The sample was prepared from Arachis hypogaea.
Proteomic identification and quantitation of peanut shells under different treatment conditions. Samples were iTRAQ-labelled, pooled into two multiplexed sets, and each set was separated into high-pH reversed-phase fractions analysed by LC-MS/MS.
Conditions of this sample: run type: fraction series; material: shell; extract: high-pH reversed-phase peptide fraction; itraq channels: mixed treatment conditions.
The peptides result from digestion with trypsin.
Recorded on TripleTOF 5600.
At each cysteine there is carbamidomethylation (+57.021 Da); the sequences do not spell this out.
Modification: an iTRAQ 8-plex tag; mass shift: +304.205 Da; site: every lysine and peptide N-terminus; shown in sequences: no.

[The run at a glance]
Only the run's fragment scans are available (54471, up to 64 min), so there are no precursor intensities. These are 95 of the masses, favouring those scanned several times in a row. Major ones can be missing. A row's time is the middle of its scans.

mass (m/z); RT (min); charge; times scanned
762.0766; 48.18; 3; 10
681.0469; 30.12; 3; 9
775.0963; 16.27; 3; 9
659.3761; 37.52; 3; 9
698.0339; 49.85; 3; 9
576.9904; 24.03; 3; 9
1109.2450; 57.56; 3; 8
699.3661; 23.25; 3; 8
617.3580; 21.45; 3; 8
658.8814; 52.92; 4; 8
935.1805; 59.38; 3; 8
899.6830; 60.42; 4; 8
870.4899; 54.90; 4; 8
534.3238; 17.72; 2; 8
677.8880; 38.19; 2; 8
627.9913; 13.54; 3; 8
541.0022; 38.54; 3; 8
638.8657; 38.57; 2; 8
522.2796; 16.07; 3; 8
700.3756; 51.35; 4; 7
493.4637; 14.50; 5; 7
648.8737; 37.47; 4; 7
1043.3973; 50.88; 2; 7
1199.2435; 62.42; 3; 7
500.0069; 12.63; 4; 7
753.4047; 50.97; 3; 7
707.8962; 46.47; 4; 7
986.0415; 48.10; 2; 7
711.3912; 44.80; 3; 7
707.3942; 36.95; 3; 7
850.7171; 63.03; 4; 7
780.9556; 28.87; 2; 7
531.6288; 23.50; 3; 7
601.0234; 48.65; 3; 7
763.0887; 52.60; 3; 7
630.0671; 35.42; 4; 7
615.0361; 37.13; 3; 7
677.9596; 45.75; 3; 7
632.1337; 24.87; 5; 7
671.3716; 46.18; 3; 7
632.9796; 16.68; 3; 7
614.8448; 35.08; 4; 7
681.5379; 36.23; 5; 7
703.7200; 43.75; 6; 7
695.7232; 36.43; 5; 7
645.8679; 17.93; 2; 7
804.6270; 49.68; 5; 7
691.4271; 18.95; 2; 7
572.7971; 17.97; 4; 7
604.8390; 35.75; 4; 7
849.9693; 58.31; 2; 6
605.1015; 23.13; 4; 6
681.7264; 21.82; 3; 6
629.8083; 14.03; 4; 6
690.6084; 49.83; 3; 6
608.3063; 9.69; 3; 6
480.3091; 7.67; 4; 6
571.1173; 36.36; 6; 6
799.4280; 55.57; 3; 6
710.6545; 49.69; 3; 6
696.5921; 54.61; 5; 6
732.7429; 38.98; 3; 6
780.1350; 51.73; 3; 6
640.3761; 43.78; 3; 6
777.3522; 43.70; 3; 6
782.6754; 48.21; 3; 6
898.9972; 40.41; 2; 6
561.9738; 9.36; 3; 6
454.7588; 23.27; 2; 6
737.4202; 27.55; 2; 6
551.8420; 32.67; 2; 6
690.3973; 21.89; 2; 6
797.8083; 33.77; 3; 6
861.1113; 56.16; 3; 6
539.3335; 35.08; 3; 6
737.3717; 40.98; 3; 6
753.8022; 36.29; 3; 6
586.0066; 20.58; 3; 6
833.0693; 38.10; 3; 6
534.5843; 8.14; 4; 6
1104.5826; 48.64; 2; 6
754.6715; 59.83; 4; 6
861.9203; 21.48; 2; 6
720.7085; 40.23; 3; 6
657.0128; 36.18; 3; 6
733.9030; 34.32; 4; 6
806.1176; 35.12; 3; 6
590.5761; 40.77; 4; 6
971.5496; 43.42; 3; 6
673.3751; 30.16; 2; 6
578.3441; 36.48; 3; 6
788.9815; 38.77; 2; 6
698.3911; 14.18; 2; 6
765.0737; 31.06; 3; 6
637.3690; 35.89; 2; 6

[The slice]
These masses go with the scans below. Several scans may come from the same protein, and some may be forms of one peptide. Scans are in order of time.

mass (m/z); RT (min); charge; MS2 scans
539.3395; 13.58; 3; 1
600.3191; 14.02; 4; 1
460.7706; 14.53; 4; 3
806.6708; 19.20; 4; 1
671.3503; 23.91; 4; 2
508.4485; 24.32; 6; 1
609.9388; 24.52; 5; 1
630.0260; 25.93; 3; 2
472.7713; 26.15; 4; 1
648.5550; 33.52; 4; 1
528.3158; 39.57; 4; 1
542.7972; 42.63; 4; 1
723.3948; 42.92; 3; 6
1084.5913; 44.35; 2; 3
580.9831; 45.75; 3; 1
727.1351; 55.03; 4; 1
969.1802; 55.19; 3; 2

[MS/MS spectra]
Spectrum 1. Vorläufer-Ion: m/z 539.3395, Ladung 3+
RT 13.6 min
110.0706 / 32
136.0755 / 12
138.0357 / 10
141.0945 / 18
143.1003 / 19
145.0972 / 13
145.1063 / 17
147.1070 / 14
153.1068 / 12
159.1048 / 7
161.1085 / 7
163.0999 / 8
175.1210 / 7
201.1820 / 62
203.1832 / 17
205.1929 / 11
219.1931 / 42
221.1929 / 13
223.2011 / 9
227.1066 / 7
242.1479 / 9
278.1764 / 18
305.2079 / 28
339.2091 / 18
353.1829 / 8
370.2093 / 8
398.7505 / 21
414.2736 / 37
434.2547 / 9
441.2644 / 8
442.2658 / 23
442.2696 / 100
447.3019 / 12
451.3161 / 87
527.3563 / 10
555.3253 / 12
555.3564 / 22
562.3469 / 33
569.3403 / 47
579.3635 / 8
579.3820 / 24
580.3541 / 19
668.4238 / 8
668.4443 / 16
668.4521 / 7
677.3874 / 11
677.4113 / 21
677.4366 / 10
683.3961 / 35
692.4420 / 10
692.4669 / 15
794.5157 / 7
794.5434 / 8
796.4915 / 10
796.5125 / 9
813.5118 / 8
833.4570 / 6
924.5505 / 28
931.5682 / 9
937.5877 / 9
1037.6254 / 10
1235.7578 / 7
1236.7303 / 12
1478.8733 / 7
Shortlist: {"HILQQLQK": "near certain"}
Fragment annotation:
ion	m/z
immonium H	110.0706
internal LQ	242.1479
b2++	278.1764
internal LQQ	370.2093
b4++	398.7505
a1+	414.2736
b1+	442.2696
y1+	451.3161
a2+	527.3563
b2+	555.3564
y2-NH3+	562.3469
y7-NH3++	579.3635
y2+	579.3820
b3+	668.4443
y3+	692.4669
b4+	796.4915
b5+	924.5505
y5-NH3+	931.5682
b6+	1037.6254

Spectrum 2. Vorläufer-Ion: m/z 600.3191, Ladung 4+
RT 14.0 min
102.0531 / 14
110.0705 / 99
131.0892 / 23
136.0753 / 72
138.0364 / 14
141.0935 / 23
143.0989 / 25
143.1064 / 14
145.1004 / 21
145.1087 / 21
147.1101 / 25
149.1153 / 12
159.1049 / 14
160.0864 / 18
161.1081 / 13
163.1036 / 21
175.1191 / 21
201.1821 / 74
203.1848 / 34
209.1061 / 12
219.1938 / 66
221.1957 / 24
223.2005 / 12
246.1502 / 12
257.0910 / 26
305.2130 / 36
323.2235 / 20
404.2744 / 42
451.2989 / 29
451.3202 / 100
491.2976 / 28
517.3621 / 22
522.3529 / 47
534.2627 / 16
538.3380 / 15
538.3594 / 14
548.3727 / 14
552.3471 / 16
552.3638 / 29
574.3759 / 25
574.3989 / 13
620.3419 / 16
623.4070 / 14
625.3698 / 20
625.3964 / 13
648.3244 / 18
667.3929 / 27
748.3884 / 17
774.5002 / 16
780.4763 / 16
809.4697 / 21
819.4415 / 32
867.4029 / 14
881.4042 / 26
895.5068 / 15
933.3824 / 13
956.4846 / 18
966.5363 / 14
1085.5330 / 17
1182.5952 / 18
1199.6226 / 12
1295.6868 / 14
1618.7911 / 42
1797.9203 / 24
Shortlist: {"WEQAHEPLHADIDTK": "near certain"}
Fragment annotation:
ion	m/z
immonium H	110.0705
cleaved tag	305.2130
y1+	451.3202
b1+	491.2976
b6-H2O++	534.2627
y2+	552.3638
b2+	620.3419
y3+	667.3929
b3+	748.3884
y4+	780.4763
b4+	819.4415
y5+	895.5068
b5+	956.4846
y6+	966.5363
b6+	1085.5330
b7+	1182.5952
b8+	1295.6868
b11+	1618.7911

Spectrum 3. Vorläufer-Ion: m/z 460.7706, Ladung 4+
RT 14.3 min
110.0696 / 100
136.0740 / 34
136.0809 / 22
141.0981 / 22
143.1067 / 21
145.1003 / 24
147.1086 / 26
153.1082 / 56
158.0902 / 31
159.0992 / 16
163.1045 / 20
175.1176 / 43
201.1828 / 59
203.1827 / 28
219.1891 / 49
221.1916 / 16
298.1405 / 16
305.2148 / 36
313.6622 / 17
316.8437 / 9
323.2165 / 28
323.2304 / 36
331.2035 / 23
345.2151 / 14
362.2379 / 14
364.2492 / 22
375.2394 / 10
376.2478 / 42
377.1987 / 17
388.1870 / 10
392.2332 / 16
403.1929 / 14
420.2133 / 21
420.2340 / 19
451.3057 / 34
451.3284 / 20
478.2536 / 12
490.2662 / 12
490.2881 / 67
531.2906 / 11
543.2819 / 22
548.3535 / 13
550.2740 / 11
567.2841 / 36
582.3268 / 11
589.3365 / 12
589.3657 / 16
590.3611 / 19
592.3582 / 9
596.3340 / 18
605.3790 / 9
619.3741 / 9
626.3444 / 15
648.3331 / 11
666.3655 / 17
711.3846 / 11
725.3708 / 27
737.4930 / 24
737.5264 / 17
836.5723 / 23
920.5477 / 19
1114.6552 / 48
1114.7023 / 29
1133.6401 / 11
Shortlist: {"KVYDHVLAMR": "very likely"}
Fragment annotation:
ion	m/z
immonium H	110.0696
immonium Y	136.0740
y1-NH3+	158.0902
y1+	175.1176
cleaved tag	305.2148
y3+	377.1987
y4+	490.2881
y9-H2O++	543.2819
b1+	737.5264
b2+	836.5723
b4+	1114.6552

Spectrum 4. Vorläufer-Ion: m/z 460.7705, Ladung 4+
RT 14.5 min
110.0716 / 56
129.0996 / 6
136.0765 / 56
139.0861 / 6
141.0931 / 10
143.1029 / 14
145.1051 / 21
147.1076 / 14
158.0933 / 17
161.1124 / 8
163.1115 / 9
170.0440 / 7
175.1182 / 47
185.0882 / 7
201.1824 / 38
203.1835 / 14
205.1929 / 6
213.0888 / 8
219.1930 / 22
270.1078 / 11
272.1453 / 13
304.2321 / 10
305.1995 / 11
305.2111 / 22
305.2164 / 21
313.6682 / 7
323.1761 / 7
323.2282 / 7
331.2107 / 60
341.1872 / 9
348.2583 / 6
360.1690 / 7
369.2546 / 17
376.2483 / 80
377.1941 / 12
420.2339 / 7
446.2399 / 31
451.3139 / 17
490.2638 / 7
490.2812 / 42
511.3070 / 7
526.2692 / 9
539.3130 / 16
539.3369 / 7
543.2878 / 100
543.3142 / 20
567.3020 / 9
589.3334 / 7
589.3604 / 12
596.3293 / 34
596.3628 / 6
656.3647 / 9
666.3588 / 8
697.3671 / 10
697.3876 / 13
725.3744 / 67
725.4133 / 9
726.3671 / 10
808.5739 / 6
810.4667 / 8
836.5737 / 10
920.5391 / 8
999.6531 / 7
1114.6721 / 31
Same precursor as scan 3 and at about the same time. Recurring here: scan 3's b2+, b4+, y1+, y3+ and y4+.
Shortlist: {"KVYDHVLAMR": "near certain"}
Fragment annotation:
ion	m/z
immonium H	110.0716
immonium Y	136.0765
y1-NH3+	158.0933
y1+	175.1182
cleaved tag	305.2111
y3-NH3+	360.1690
b1++	369.2546
y3+	377.1941
y4+	490.2812
y9-H2O++	543.2878
y5+	589.3604
a2+	808.5739
b2+	836.5737
parent++	920.5391
b3+	999.6531
b4+	1114.6721

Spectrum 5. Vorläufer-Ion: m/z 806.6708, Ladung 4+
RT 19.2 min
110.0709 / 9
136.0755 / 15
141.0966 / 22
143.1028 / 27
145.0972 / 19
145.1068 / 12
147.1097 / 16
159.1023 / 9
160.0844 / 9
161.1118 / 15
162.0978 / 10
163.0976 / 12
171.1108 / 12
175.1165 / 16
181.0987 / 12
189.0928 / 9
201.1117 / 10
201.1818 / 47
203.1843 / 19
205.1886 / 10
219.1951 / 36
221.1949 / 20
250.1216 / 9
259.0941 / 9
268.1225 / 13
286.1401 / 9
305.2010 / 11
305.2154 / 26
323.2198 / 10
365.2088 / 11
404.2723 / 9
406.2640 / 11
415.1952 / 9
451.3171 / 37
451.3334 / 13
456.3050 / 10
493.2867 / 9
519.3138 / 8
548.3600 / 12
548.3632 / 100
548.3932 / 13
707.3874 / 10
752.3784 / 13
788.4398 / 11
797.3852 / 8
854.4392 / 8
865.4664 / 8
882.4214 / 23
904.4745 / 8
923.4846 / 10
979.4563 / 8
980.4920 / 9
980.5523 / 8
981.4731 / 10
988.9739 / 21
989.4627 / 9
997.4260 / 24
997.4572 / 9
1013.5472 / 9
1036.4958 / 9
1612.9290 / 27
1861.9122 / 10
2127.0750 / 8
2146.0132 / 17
Shortlist: {"TSEEMN(deam)GPYKDDPAPTSFVPK": "very likely"}
Fragment annotation:
ion	m/z
immonium Y	136.0755
internal PTS	286.1401
cleaved tag	305.2154
b1+	406.2640
y1+	451.3171
b2+	493.2867
y2+	548.3632
b5+	882.4214
internal PYKDD	923.4846
b12++	988.9739
b6+	997.4572
b11+	1861.9122

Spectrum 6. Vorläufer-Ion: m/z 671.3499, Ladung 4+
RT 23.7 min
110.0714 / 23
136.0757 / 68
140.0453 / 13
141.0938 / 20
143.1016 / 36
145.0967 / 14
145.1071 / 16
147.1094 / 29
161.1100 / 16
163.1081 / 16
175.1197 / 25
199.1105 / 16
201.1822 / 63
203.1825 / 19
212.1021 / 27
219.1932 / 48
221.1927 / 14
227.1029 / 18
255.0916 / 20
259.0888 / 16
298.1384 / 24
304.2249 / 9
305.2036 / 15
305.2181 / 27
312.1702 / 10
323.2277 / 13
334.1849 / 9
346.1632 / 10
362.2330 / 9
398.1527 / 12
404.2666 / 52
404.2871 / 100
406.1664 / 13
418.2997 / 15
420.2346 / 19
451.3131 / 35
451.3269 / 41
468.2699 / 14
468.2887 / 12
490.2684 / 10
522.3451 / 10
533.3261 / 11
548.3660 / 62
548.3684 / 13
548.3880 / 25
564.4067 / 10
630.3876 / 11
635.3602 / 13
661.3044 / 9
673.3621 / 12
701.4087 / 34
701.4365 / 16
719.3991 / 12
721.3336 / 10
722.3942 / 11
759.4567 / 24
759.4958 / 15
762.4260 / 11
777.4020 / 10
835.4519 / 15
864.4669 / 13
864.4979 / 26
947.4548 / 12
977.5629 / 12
Shortlist: {"VPEAYLQNGNFEEQPNPK": "very likely"}
Fragment annotation:
ion	m/z
immonium Y	136.0757
internal PEA	298.1384
b1+	404.2871
y1+	451.3131
y2+	548.3684
b3+	630.3876
b4+	701.4087
y4+	759.4567
b5+	864.4669
b6+	977.5629

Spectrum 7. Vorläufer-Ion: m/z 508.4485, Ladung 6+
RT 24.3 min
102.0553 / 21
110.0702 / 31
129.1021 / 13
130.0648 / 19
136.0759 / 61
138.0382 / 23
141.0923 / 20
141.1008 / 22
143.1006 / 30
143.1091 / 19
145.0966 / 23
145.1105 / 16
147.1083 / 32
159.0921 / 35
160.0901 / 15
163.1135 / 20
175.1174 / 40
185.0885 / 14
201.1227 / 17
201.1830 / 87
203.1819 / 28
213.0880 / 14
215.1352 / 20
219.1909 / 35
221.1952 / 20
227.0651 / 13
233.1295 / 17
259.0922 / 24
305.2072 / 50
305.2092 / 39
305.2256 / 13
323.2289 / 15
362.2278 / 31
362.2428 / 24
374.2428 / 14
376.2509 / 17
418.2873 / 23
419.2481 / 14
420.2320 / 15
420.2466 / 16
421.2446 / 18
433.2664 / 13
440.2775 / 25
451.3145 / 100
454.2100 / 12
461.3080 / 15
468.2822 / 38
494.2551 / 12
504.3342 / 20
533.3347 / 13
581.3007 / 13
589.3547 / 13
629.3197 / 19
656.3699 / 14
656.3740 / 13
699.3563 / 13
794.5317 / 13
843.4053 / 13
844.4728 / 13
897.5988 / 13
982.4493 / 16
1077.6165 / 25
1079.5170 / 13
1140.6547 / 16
Shortlist: {"KGMSQLELEDEVQDDLKR": "toss-up"}
Fragment annotation:
ion	m/z
immonium E	102.0553
y1+	175.1174
y7++	589.3547
b2+	794.5317
b5+	1140.6547

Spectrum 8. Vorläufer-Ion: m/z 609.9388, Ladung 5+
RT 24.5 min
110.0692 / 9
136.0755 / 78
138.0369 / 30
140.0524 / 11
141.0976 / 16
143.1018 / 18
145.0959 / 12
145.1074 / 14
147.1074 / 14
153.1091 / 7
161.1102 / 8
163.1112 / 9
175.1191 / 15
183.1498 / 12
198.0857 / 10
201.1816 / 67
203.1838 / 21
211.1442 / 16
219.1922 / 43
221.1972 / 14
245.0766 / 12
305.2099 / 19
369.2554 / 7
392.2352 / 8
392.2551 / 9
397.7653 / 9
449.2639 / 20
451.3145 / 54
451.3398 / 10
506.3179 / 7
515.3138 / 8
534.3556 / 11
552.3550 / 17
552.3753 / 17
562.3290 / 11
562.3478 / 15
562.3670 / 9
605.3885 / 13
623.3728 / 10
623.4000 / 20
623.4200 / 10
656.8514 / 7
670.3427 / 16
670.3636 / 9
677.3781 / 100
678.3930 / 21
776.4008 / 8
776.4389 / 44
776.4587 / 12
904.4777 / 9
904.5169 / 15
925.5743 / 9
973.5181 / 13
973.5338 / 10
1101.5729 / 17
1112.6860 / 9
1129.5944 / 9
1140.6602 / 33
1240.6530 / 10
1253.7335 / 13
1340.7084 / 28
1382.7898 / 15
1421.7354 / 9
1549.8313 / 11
Shortlist: {"KGMSQLELEDEVQDDLKR": "very likely"}
Fragment annotation:
ion	m/z
y1+	175.1191
cleaved tag	305.2099
b1++	369.2554
b2++	397.7653
b5-NH3++	562.3290
b3+	925.5743
b5+	1140.6602
b6+	1253.7335
b7+	1382.7898
y9+	1421.7354

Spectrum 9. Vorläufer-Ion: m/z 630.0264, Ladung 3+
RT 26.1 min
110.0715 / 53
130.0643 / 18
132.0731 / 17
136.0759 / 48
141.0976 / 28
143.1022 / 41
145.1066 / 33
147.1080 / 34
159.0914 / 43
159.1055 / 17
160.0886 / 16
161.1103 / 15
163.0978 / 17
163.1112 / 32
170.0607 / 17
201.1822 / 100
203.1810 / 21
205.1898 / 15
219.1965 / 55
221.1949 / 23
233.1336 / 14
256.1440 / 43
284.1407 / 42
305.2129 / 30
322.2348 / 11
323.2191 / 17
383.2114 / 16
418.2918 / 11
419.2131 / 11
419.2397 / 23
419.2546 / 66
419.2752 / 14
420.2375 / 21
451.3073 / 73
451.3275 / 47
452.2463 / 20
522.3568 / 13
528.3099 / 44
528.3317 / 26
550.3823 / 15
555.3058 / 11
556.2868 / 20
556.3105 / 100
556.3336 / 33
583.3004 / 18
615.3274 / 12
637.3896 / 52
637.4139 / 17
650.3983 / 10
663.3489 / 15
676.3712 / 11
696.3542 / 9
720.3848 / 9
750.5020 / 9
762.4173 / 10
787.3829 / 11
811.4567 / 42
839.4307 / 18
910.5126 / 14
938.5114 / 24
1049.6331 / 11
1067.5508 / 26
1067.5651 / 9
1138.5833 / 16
Shortlist: {"NHPWVEAIWK": "near certain"}
Fragment annotation:
ion	m/z
immonium H	110.0715
immonium W	159.0914
cleaved tag	305.2129
b1+	419.2546
y1+	451.3073
a2+	528.3099
b2+	556.3105
y2+	637.3896
b4+	839.4307
a5+	910.5126
b5+	938.5114
y6+	1049.6331
b6+	1067.5508
b7+	1138.5833

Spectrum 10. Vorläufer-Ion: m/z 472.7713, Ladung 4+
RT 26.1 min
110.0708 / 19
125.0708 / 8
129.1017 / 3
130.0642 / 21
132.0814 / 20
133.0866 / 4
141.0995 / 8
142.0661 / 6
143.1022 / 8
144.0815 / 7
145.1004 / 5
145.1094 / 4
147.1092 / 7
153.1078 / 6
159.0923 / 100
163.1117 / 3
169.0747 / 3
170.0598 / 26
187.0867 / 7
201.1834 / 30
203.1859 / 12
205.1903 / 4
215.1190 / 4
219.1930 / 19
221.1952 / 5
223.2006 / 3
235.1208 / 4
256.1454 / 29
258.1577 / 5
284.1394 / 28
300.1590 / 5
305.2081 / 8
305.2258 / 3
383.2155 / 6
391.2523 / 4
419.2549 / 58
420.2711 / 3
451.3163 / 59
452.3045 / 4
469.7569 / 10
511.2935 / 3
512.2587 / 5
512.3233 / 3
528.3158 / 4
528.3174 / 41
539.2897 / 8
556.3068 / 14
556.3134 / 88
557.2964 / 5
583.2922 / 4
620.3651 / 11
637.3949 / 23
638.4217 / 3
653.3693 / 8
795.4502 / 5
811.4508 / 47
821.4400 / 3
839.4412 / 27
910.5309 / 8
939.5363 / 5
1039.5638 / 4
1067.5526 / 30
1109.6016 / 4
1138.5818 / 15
The same neutral mass as scan 9, at another charge and at about the same time. The peaks in common include scan 9's b1+, b2+, b4+, b6+, b7+, y1+ and y2+.
Shortlist: {"NHPWVEAIWK": "near certain"}
Fragment annotation:
ion	m/z
immonium H	110.0708
immonium W	159.0923
internal PW-CO	256.1454
internal PW	284.1394
b1+	419.2549
y1+	451.3163
b5++	469.7569
a2+	528.3174
b2-NH3+	539.2897
b2+	556.3134
y2-NH3+	620.3651
y2+	637.3949
b3+	653.3693
a4+	811.4508
b4-H2O+	821.4400
b4+	839.4412
a6+	1039.5638
b6+	1067.5526
b7+	1138.5818

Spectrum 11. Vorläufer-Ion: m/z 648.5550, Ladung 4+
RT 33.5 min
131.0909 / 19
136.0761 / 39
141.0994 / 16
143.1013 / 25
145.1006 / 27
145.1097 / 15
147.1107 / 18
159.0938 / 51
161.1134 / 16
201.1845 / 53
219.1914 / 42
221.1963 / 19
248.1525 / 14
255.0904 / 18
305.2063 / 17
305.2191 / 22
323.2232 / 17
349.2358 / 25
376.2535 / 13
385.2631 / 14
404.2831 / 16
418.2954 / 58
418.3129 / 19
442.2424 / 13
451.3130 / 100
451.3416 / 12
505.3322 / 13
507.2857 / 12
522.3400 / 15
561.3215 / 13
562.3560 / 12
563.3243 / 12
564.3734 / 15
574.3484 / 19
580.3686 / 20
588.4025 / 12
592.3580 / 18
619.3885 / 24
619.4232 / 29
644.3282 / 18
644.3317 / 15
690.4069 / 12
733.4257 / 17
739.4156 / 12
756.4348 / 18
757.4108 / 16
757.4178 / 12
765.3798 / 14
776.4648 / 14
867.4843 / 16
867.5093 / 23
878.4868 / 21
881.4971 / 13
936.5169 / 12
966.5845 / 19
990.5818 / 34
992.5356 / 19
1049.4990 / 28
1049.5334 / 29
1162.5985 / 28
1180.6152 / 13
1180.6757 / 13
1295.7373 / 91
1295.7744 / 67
Shortlist: unassigned

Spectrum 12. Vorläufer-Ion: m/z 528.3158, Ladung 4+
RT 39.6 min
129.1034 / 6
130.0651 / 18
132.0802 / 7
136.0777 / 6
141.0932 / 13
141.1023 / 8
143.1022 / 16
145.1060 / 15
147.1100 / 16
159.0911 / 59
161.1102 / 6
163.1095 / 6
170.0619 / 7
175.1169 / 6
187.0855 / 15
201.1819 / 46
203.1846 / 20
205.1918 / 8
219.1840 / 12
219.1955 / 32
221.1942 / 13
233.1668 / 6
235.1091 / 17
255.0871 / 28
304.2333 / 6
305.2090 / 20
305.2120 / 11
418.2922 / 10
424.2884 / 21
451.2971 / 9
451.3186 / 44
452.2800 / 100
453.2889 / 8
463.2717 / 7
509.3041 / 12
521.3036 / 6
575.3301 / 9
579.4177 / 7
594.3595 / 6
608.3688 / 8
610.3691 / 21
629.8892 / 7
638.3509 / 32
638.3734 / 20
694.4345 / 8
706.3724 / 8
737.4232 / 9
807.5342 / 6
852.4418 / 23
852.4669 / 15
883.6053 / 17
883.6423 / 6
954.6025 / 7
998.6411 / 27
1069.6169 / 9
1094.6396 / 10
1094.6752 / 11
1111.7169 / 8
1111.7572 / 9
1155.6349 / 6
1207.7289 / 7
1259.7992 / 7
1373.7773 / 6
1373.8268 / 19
Shortlist: {"FWVDFIDKK": "near certain"}
Fragment annotation:
ion	m/z
immonium W	159.0911
cleaved tag	305.2120
a1+	424.2884
y1+	451.3186
b1+	452.2800
a2+	610.3691
b2+	638.3509
b3+	737.4232
b4+	852.4669
y2+	883.6053
y3+	998.6411
y4+	1111.7169
y6+	1373.8268

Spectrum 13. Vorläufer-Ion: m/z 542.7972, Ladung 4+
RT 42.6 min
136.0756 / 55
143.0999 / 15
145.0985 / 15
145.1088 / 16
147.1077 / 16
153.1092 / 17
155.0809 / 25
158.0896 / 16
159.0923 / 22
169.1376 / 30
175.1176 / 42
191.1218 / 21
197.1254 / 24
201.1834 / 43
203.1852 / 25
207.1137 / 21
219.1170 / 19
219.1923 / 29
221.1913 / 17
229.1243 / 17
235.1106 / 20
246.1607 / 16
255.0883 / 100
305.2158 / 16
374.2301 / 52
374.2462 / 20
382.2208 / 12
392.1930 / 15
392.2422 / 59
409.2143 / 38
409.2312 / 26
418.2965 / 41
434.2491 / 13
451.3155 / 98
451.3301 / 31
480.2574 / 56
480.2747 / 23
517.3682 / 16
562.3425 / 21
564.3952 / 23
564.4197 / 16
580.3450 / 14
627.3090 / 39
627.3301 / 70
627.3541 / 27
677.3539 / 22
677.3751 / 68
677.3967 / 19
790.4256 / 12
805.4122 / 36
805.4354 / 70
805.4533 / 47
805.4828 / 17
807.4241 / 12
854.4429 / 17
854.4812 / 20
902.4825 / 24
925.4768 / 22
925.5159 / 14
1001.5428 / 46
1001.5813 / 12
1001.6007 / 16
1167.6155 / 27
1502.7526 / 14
Shortlist: {"SIGDAGPVIEAGGIFAYAR": "near certain"}
Fragment annotation:
ion	m/z
immonium Y	136.0756
y1-NH3+	158.0896
y1+	175.1176
y2-NH3+	229.1243
y2+	246.1607
y3-NH3+	392.1930
b1+	392.2422
y3+	409.2143
y4+	480.2574
b3+	562.3425
y5+	627.3301
b4+	677.3751
b6+	805.4354
y8+	854.4429
b7+	902.4825
y9+	925.4768
b8+	1001.5428
y11+	1167.6155

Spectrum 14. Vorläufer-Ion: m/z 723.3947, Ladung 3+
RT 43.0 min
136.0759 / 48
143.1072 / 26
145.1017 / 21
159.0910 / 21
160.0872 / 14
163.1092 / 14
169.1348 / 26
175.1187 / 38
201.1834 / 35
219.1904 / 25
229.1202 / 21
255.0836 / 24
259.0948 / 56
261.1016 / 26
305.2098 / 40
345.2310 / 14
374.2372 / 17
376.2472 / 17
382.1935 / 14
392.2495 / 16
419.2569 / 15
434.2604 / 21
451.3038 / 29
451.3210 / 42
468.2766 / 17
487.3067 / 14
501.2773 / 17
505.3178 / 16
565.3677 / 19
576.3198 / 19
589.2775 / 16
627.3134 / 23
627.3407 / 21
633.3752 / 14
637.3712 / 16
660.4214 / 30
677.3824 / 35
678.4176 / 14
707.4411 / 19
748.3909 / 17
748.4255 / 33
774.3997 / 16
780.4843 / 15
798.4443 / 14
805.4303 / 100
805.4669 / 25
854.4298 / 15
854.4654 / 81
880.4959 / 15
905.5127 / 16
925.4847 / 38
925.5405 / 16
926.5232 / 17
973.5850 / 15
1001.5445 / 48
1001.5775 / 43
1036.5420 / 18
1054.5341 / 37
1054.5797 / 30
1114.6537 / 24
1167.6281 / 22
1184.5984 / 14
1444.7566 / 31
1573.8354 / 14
The same neutral mass as scan 13, in a different charge state and at about the same time. The peaks in common include that scan's b1+, b4+, b6+, b8+, y1+, y9+ and y11+.
Shortlist: {"SIGDAGPVIEAGGIFAYAR": "near certain"}
Fragment annotation:
ion	m/z
immonium Y	136.0759
y1+	175.1187
b1+	392.2495
y5+	627.3134
b4+	677.3824
b5+	748.4255
b6+	805.4303
y8+	854.4654
y9+	925.4847
b8+	1001.5445
y10-H2O+	1036.5420
y10+	1054.5341
b9+	1114.6537
y11+	1167.6281

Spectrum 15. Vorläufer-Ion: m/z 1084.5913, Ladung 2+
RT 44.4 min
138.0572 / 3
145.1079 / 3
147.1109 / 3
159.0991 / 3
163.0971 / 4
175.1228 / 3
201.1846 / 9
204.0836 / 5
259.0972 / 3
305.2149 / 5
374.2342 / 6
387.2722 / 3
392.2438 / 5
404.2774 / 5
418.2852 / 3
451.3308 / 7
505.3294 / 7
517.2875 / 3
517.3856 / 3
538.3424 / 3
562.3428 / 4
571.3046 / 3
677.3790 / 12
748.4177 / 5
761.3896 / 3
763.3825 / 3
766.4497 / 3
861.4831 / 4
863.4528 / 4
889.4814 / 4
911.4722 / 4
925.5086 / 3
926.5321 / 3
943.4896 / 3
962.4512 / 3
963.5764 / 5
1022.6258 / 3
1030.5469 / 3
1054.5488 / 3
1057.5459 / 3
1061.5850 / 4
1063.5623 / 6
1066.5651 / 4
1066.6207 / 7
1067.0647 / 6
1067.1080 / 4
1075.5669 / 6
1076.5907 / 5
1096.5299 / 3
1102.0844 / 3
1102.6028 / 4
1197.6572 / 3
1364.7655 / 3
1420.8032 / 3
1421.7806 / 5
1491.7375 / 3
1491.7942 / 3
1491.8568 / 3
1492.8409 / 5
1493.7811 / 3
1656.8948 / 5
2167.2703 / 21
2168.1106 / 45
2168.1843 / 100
The same neutral mass as scan 14, at another charge. Recurring here: that scan's b1+, b4+, b5+ and y10+.
Shortlist: {"SIGDAGPVIEAGGIFAYAR": "very likely"}
Fragment annotation:
ion	m/z
cleaved tag	305.2149
b1+	392.2438
b2+	505.3294
b3+	562.3428
b4+	677.3790
b5+	748.4177
y10+	1054.5488
parent-H2O++	1075.5669
y15+	1491.7942

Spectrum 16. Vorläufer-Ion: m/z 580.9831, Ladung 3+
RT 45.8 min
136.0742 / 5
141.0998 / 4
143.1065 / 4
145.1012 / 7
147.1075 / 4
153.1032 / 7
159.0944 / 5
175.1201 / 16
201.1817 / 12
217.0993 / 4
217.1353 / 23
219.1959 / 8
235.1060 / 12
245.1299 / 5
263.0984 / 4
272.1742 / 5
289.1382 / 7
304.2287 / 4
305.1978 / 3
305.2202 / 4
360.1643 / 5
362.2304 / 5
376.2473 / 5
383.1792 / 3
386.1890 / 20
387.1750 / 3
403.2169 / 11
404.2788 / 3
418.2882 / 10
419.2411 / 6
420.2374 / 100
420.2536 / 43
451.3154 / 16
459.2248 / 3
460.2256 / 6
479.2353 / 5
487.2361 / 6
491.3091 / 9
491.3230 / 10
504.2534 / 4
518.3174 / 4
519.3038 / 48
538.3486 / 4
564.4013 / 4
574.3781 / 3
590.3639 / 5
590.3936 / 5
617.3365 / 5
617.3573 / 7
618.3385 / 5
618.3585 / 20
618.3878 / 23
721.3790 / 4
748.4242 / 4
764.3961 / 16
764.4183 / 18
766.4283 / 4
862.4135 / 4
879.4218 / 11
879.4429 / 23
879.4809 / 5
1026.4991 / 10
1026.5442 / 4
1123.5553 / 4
Shortlist: {"DVVPFN(deam)FLTPMR": "near certain"}
Fragment annotation:
ion	m/z
y1+	175.1201
y2-NH3+	289.1382
y3-NH3+	386.1890
y3+	403.2169
b1+	420.2374
internal VPFN(deam)	459.2248
y4-NH3+	487.2361
a2+	491.3091
y4+	504.2534
b2+	519.3038
y5+	617.3365
b3+	618.3878
y6+	764.4183
y7-NH3+	862.4135
y7+	879.4429
y8+	1026.4991
y9+	1123.5553

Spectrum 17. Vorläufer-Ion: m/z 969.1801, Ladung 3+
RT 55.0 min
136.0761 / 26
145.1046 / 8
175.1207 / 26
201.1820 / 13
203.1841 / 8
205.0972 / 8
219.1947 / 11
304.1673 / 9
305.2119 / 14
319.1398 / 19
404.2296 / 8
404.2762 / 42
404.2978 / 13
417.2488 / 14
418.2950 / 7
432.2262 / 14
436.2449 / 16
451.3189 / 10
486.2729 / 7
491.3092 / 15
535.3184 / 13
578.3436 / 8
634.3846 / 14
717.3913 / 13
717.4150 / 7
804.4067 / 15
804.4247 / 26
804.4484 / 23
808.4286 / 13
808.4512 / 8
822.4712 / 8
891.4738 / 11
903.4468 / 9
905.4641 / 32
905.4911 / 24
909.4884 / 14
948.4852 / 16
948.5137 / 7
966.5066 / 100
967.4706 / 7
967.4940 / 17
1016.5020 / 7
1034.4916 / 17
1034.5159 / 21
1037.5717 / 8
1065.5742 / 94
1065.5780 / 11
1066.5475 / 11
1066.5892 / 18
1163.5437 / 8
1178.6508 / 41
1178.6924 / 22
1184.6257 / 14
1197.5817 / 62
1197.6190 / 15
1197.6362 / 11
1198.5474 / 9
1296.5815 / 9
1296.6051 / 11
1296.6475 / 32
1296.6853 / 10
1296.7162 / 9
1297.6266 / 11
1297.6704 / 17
Shortlist: {"VSSTETGVIFGNIVYETSSNVLER": "near certain"}
Fragment annotation:
ion	m/z
immonium Y	136.0761
y1+	175.1207
internal FG	205.0972
y2+	304.1673
cleaved tag	305.2119
internal FGN	319.1398
b1+	404.2762
y3+	417.2488
internal IFGN	432.2262
b2+	491.3092
b3+	578.3436
y6+	717.3913
y7+	804.4247
b5+	808.4286
b6-H2O+	891.4738
y8+	905.4641
b6+	909.4884
b7-H2O+	948.4852
b7+	966.5066
y9-H2O+	1016.5020
y9+	1034.5159
b8+	1065.5742
b9+	1178.6508
y10+	1197.5817
y11+	1296.6475
Apparently also in the isolation window: MVVSTYQAASGAGAAAMEELEQQTR, 3+, precursor 968.48. Ions: y3+ 404.2296, b5+ 822.4712, y9+ 1163.5437, b8+ 1184.6257

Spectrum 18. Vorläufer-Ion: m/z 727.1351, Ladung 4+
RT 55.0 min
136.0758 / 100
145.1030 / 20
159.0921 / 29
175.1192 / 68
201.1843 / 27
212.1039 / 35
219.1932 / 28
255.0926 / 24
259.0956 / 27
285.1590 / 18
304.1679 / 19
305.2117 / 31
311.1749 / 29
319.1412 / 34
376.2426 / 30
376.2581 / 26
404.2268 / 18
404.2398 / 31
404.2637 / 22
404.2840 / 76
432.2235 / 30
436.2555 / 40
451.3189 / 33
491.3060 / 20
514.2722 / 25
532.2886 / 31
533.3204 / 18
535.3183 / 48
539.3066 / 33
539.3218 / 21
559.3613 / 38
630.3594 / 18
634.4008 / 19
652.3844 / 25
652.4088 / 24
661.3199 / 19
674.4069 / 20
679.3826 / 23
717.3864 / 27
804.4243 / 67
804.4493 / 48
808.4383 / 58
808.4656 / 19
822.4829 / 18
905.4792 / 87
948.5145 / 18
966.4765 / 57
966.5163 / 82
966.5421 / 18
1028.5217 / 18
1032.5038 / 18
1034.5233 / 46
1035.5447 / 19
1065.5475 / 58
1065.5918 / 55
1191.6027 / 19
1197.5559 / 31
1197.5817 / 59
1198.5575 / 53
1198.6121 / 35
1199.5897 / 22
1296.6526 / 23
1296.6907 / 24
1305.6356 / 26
The same neutral mass as scan 17, in a different charge state and at about the same time. Shared peaks include scan 17's y1+, y2+, y6+, y7+, y8+, y9+, y10+ and y11+.
Shortlist: {"VSSTETGVIFGNIVYETSSNVLER": "near certain"}
Fragment annotation:
ion	m/z
immonium Y	136.0758
y1+	175.1192
internal GNI	285.1590
y2+	304.1679
cleaved tag	305.2117
internal FGN	319.1412
b1+	404.2840
internal IFGN	432.2235
b2+	491.3060
y5+	630.3594
b4+	679.3826
y6+	717.3864
y7+	804.4243
b5+	808.4383
y8+	905.4792
b7-H2O+	948.5145
b7+	966.5163
y9+	1034.5233
b8+	1065.5918
y10+	1197.5817
y22-NH3++	1199.5897
y11+	1296.6526

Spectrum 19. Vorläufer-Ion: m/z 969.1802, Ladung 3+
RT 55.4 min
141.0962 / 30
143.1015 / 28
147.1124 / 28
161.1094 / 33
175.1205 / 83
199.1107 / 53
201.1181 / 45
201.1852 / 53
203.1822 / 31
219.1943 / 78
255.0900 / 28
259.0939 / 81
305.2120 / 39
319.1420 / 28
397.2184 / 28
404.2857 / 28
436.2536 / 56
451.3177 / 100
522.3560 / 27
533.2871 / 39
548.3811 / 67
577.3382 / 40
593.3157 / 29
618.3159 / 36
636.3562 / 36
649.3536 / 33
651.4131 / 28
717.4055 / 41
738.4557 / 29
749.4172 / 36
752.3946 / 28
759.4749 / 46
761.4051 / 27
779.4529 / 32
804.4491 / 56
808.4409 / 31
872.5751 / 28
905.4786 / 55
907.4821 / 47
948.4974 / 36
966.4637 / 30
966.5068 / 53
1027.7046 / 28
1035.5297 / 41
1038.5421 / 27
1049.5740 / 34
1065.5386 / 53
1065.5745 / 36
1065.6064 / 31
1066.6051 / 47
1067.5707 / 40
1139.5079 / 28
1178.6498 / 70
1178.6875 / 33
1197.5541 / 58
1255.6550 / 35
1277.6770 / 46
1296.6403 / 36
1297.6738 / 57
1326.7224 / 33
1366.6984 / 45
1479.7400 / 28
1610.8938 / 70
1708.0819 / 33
Same precursor as scan 17 and at about the same time. Shared peaks include that scan's b1+, b5+, b7+, b8+, b9+, y1+, y8+ and y11+.
Shortlist: {"VSSTETGVIFGNIVYETSSNVLER": "very likely"}
Fragment annotation:
ion	m/z
y1+	175.1205
cleaved tag	305.2120
b1+	404.2857
b5+	808.4409
y8+	905.4786
b7-H2O+	948.4974
b7+	966.5068
b8+	1065.5745
b9+	1178.6498
y10+	1197.5541
y11+	1296.6403
b12-NH3+	1479.7400

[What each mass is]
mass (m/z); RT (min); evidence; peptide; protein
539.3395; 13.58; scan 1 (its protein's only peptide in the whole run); HILQQLQK; 40S ribosomal protein (A0A445DAE7) (rests on one peptide)
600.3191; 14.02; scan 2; WEQAHEPLHADIDTK; Putative carbohydrate esterase (A0A444XVD5)
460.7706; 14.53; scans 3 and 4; KVYDHVLAMR; Glutathione S-transferase (A0A444Y2L1)
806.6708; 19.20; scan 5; TSEEMN(deam)GPYKDDPAPTSFVPK; 2-hydroxyacyl-CoA lyase (A0A444YYV3)
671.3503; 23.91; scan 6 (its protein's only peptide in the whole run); VPEAYLQNGNFEEQPNPK; DUF642 domain-containing protein (A0A444Y1E4) (rests on one peptide)
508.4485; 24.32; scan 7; KGMSQLELEDEVQDDLKR (uncertain); Coatomer subunit beta (A0A444XBN7), if the peptide is right
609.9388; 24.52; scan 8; KGMSQLELEDEVQDDLKR; Coatomer subunit beta (A0A444XBN7)
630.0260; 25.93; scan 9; NHPWVEAIWK; 2-hydroxyacyl-CoA lyase (A0A444YYV3)
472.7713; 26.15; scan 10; NHPWVEAIWK; 2-hydroxyacyl-CoA lyase (A0A444YYV3)
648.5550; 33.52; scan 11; unknown; -
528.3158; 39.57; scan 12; FWVDFIDKK; Glutathione S-transferase (A0A444Y2L1)
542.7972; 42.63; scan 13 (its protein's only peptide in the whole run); SIGDAGPVIEAGGIFAYAR; 3-isopropylmalate dehydratase (A0A6B9V4X4) (rests on one peptide)
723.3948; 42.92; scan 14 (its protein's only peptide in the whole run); SIGDAGPVIEAGGIFAYAR; 3-isopropylmalate dehydratase (A0A6B9V4X4) (rests on one peptide)
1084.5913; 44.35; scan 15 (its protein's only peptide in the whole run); SIGDAGPVIEAGGIFAYAR; 3-isopropylmalate dehydratase (A0A6B9V4X4) (rests on one peptide)
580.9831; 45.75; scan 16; DVVPFN(deam)FLTPMR; 2-hydroxyacyl-CoA lyase (A0A444YYV3)
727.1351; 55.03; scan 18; VSSTETGVIFGNIVYETSSNVLER; Coatomer subunit beta (A0A444XBN7)
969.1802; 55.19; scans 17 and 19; VSSTETGVIFGNIVYETSSNVLER; Coatomer subunit beta (A0A444XBN7)

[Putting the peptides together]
- Scans 3, 4 and 12: 2 peptides of Glutathione S-transferase (Ahy_B08g091648, A0A444Y2L1). These scans cover residues 98-106 and 205-214 of its 219 residues.
- Scans 5, 9, 10 and 16: 3 peptides of 2-hydroxyacyl-CoA lyase (Ahy_B05g074426, A0A444YYV3). These scans cover residues 346-355, 371-382 and 492-512 of its 570 residues.
- Scans 8, 17, 18 and 19: 2 peptides of Coatomer subunit beta (Ahy_B09g094594, A0A444XBN7). These scans cover residues 684-701 and 794-817 of its 976 residues. Scan 7 may belong here too.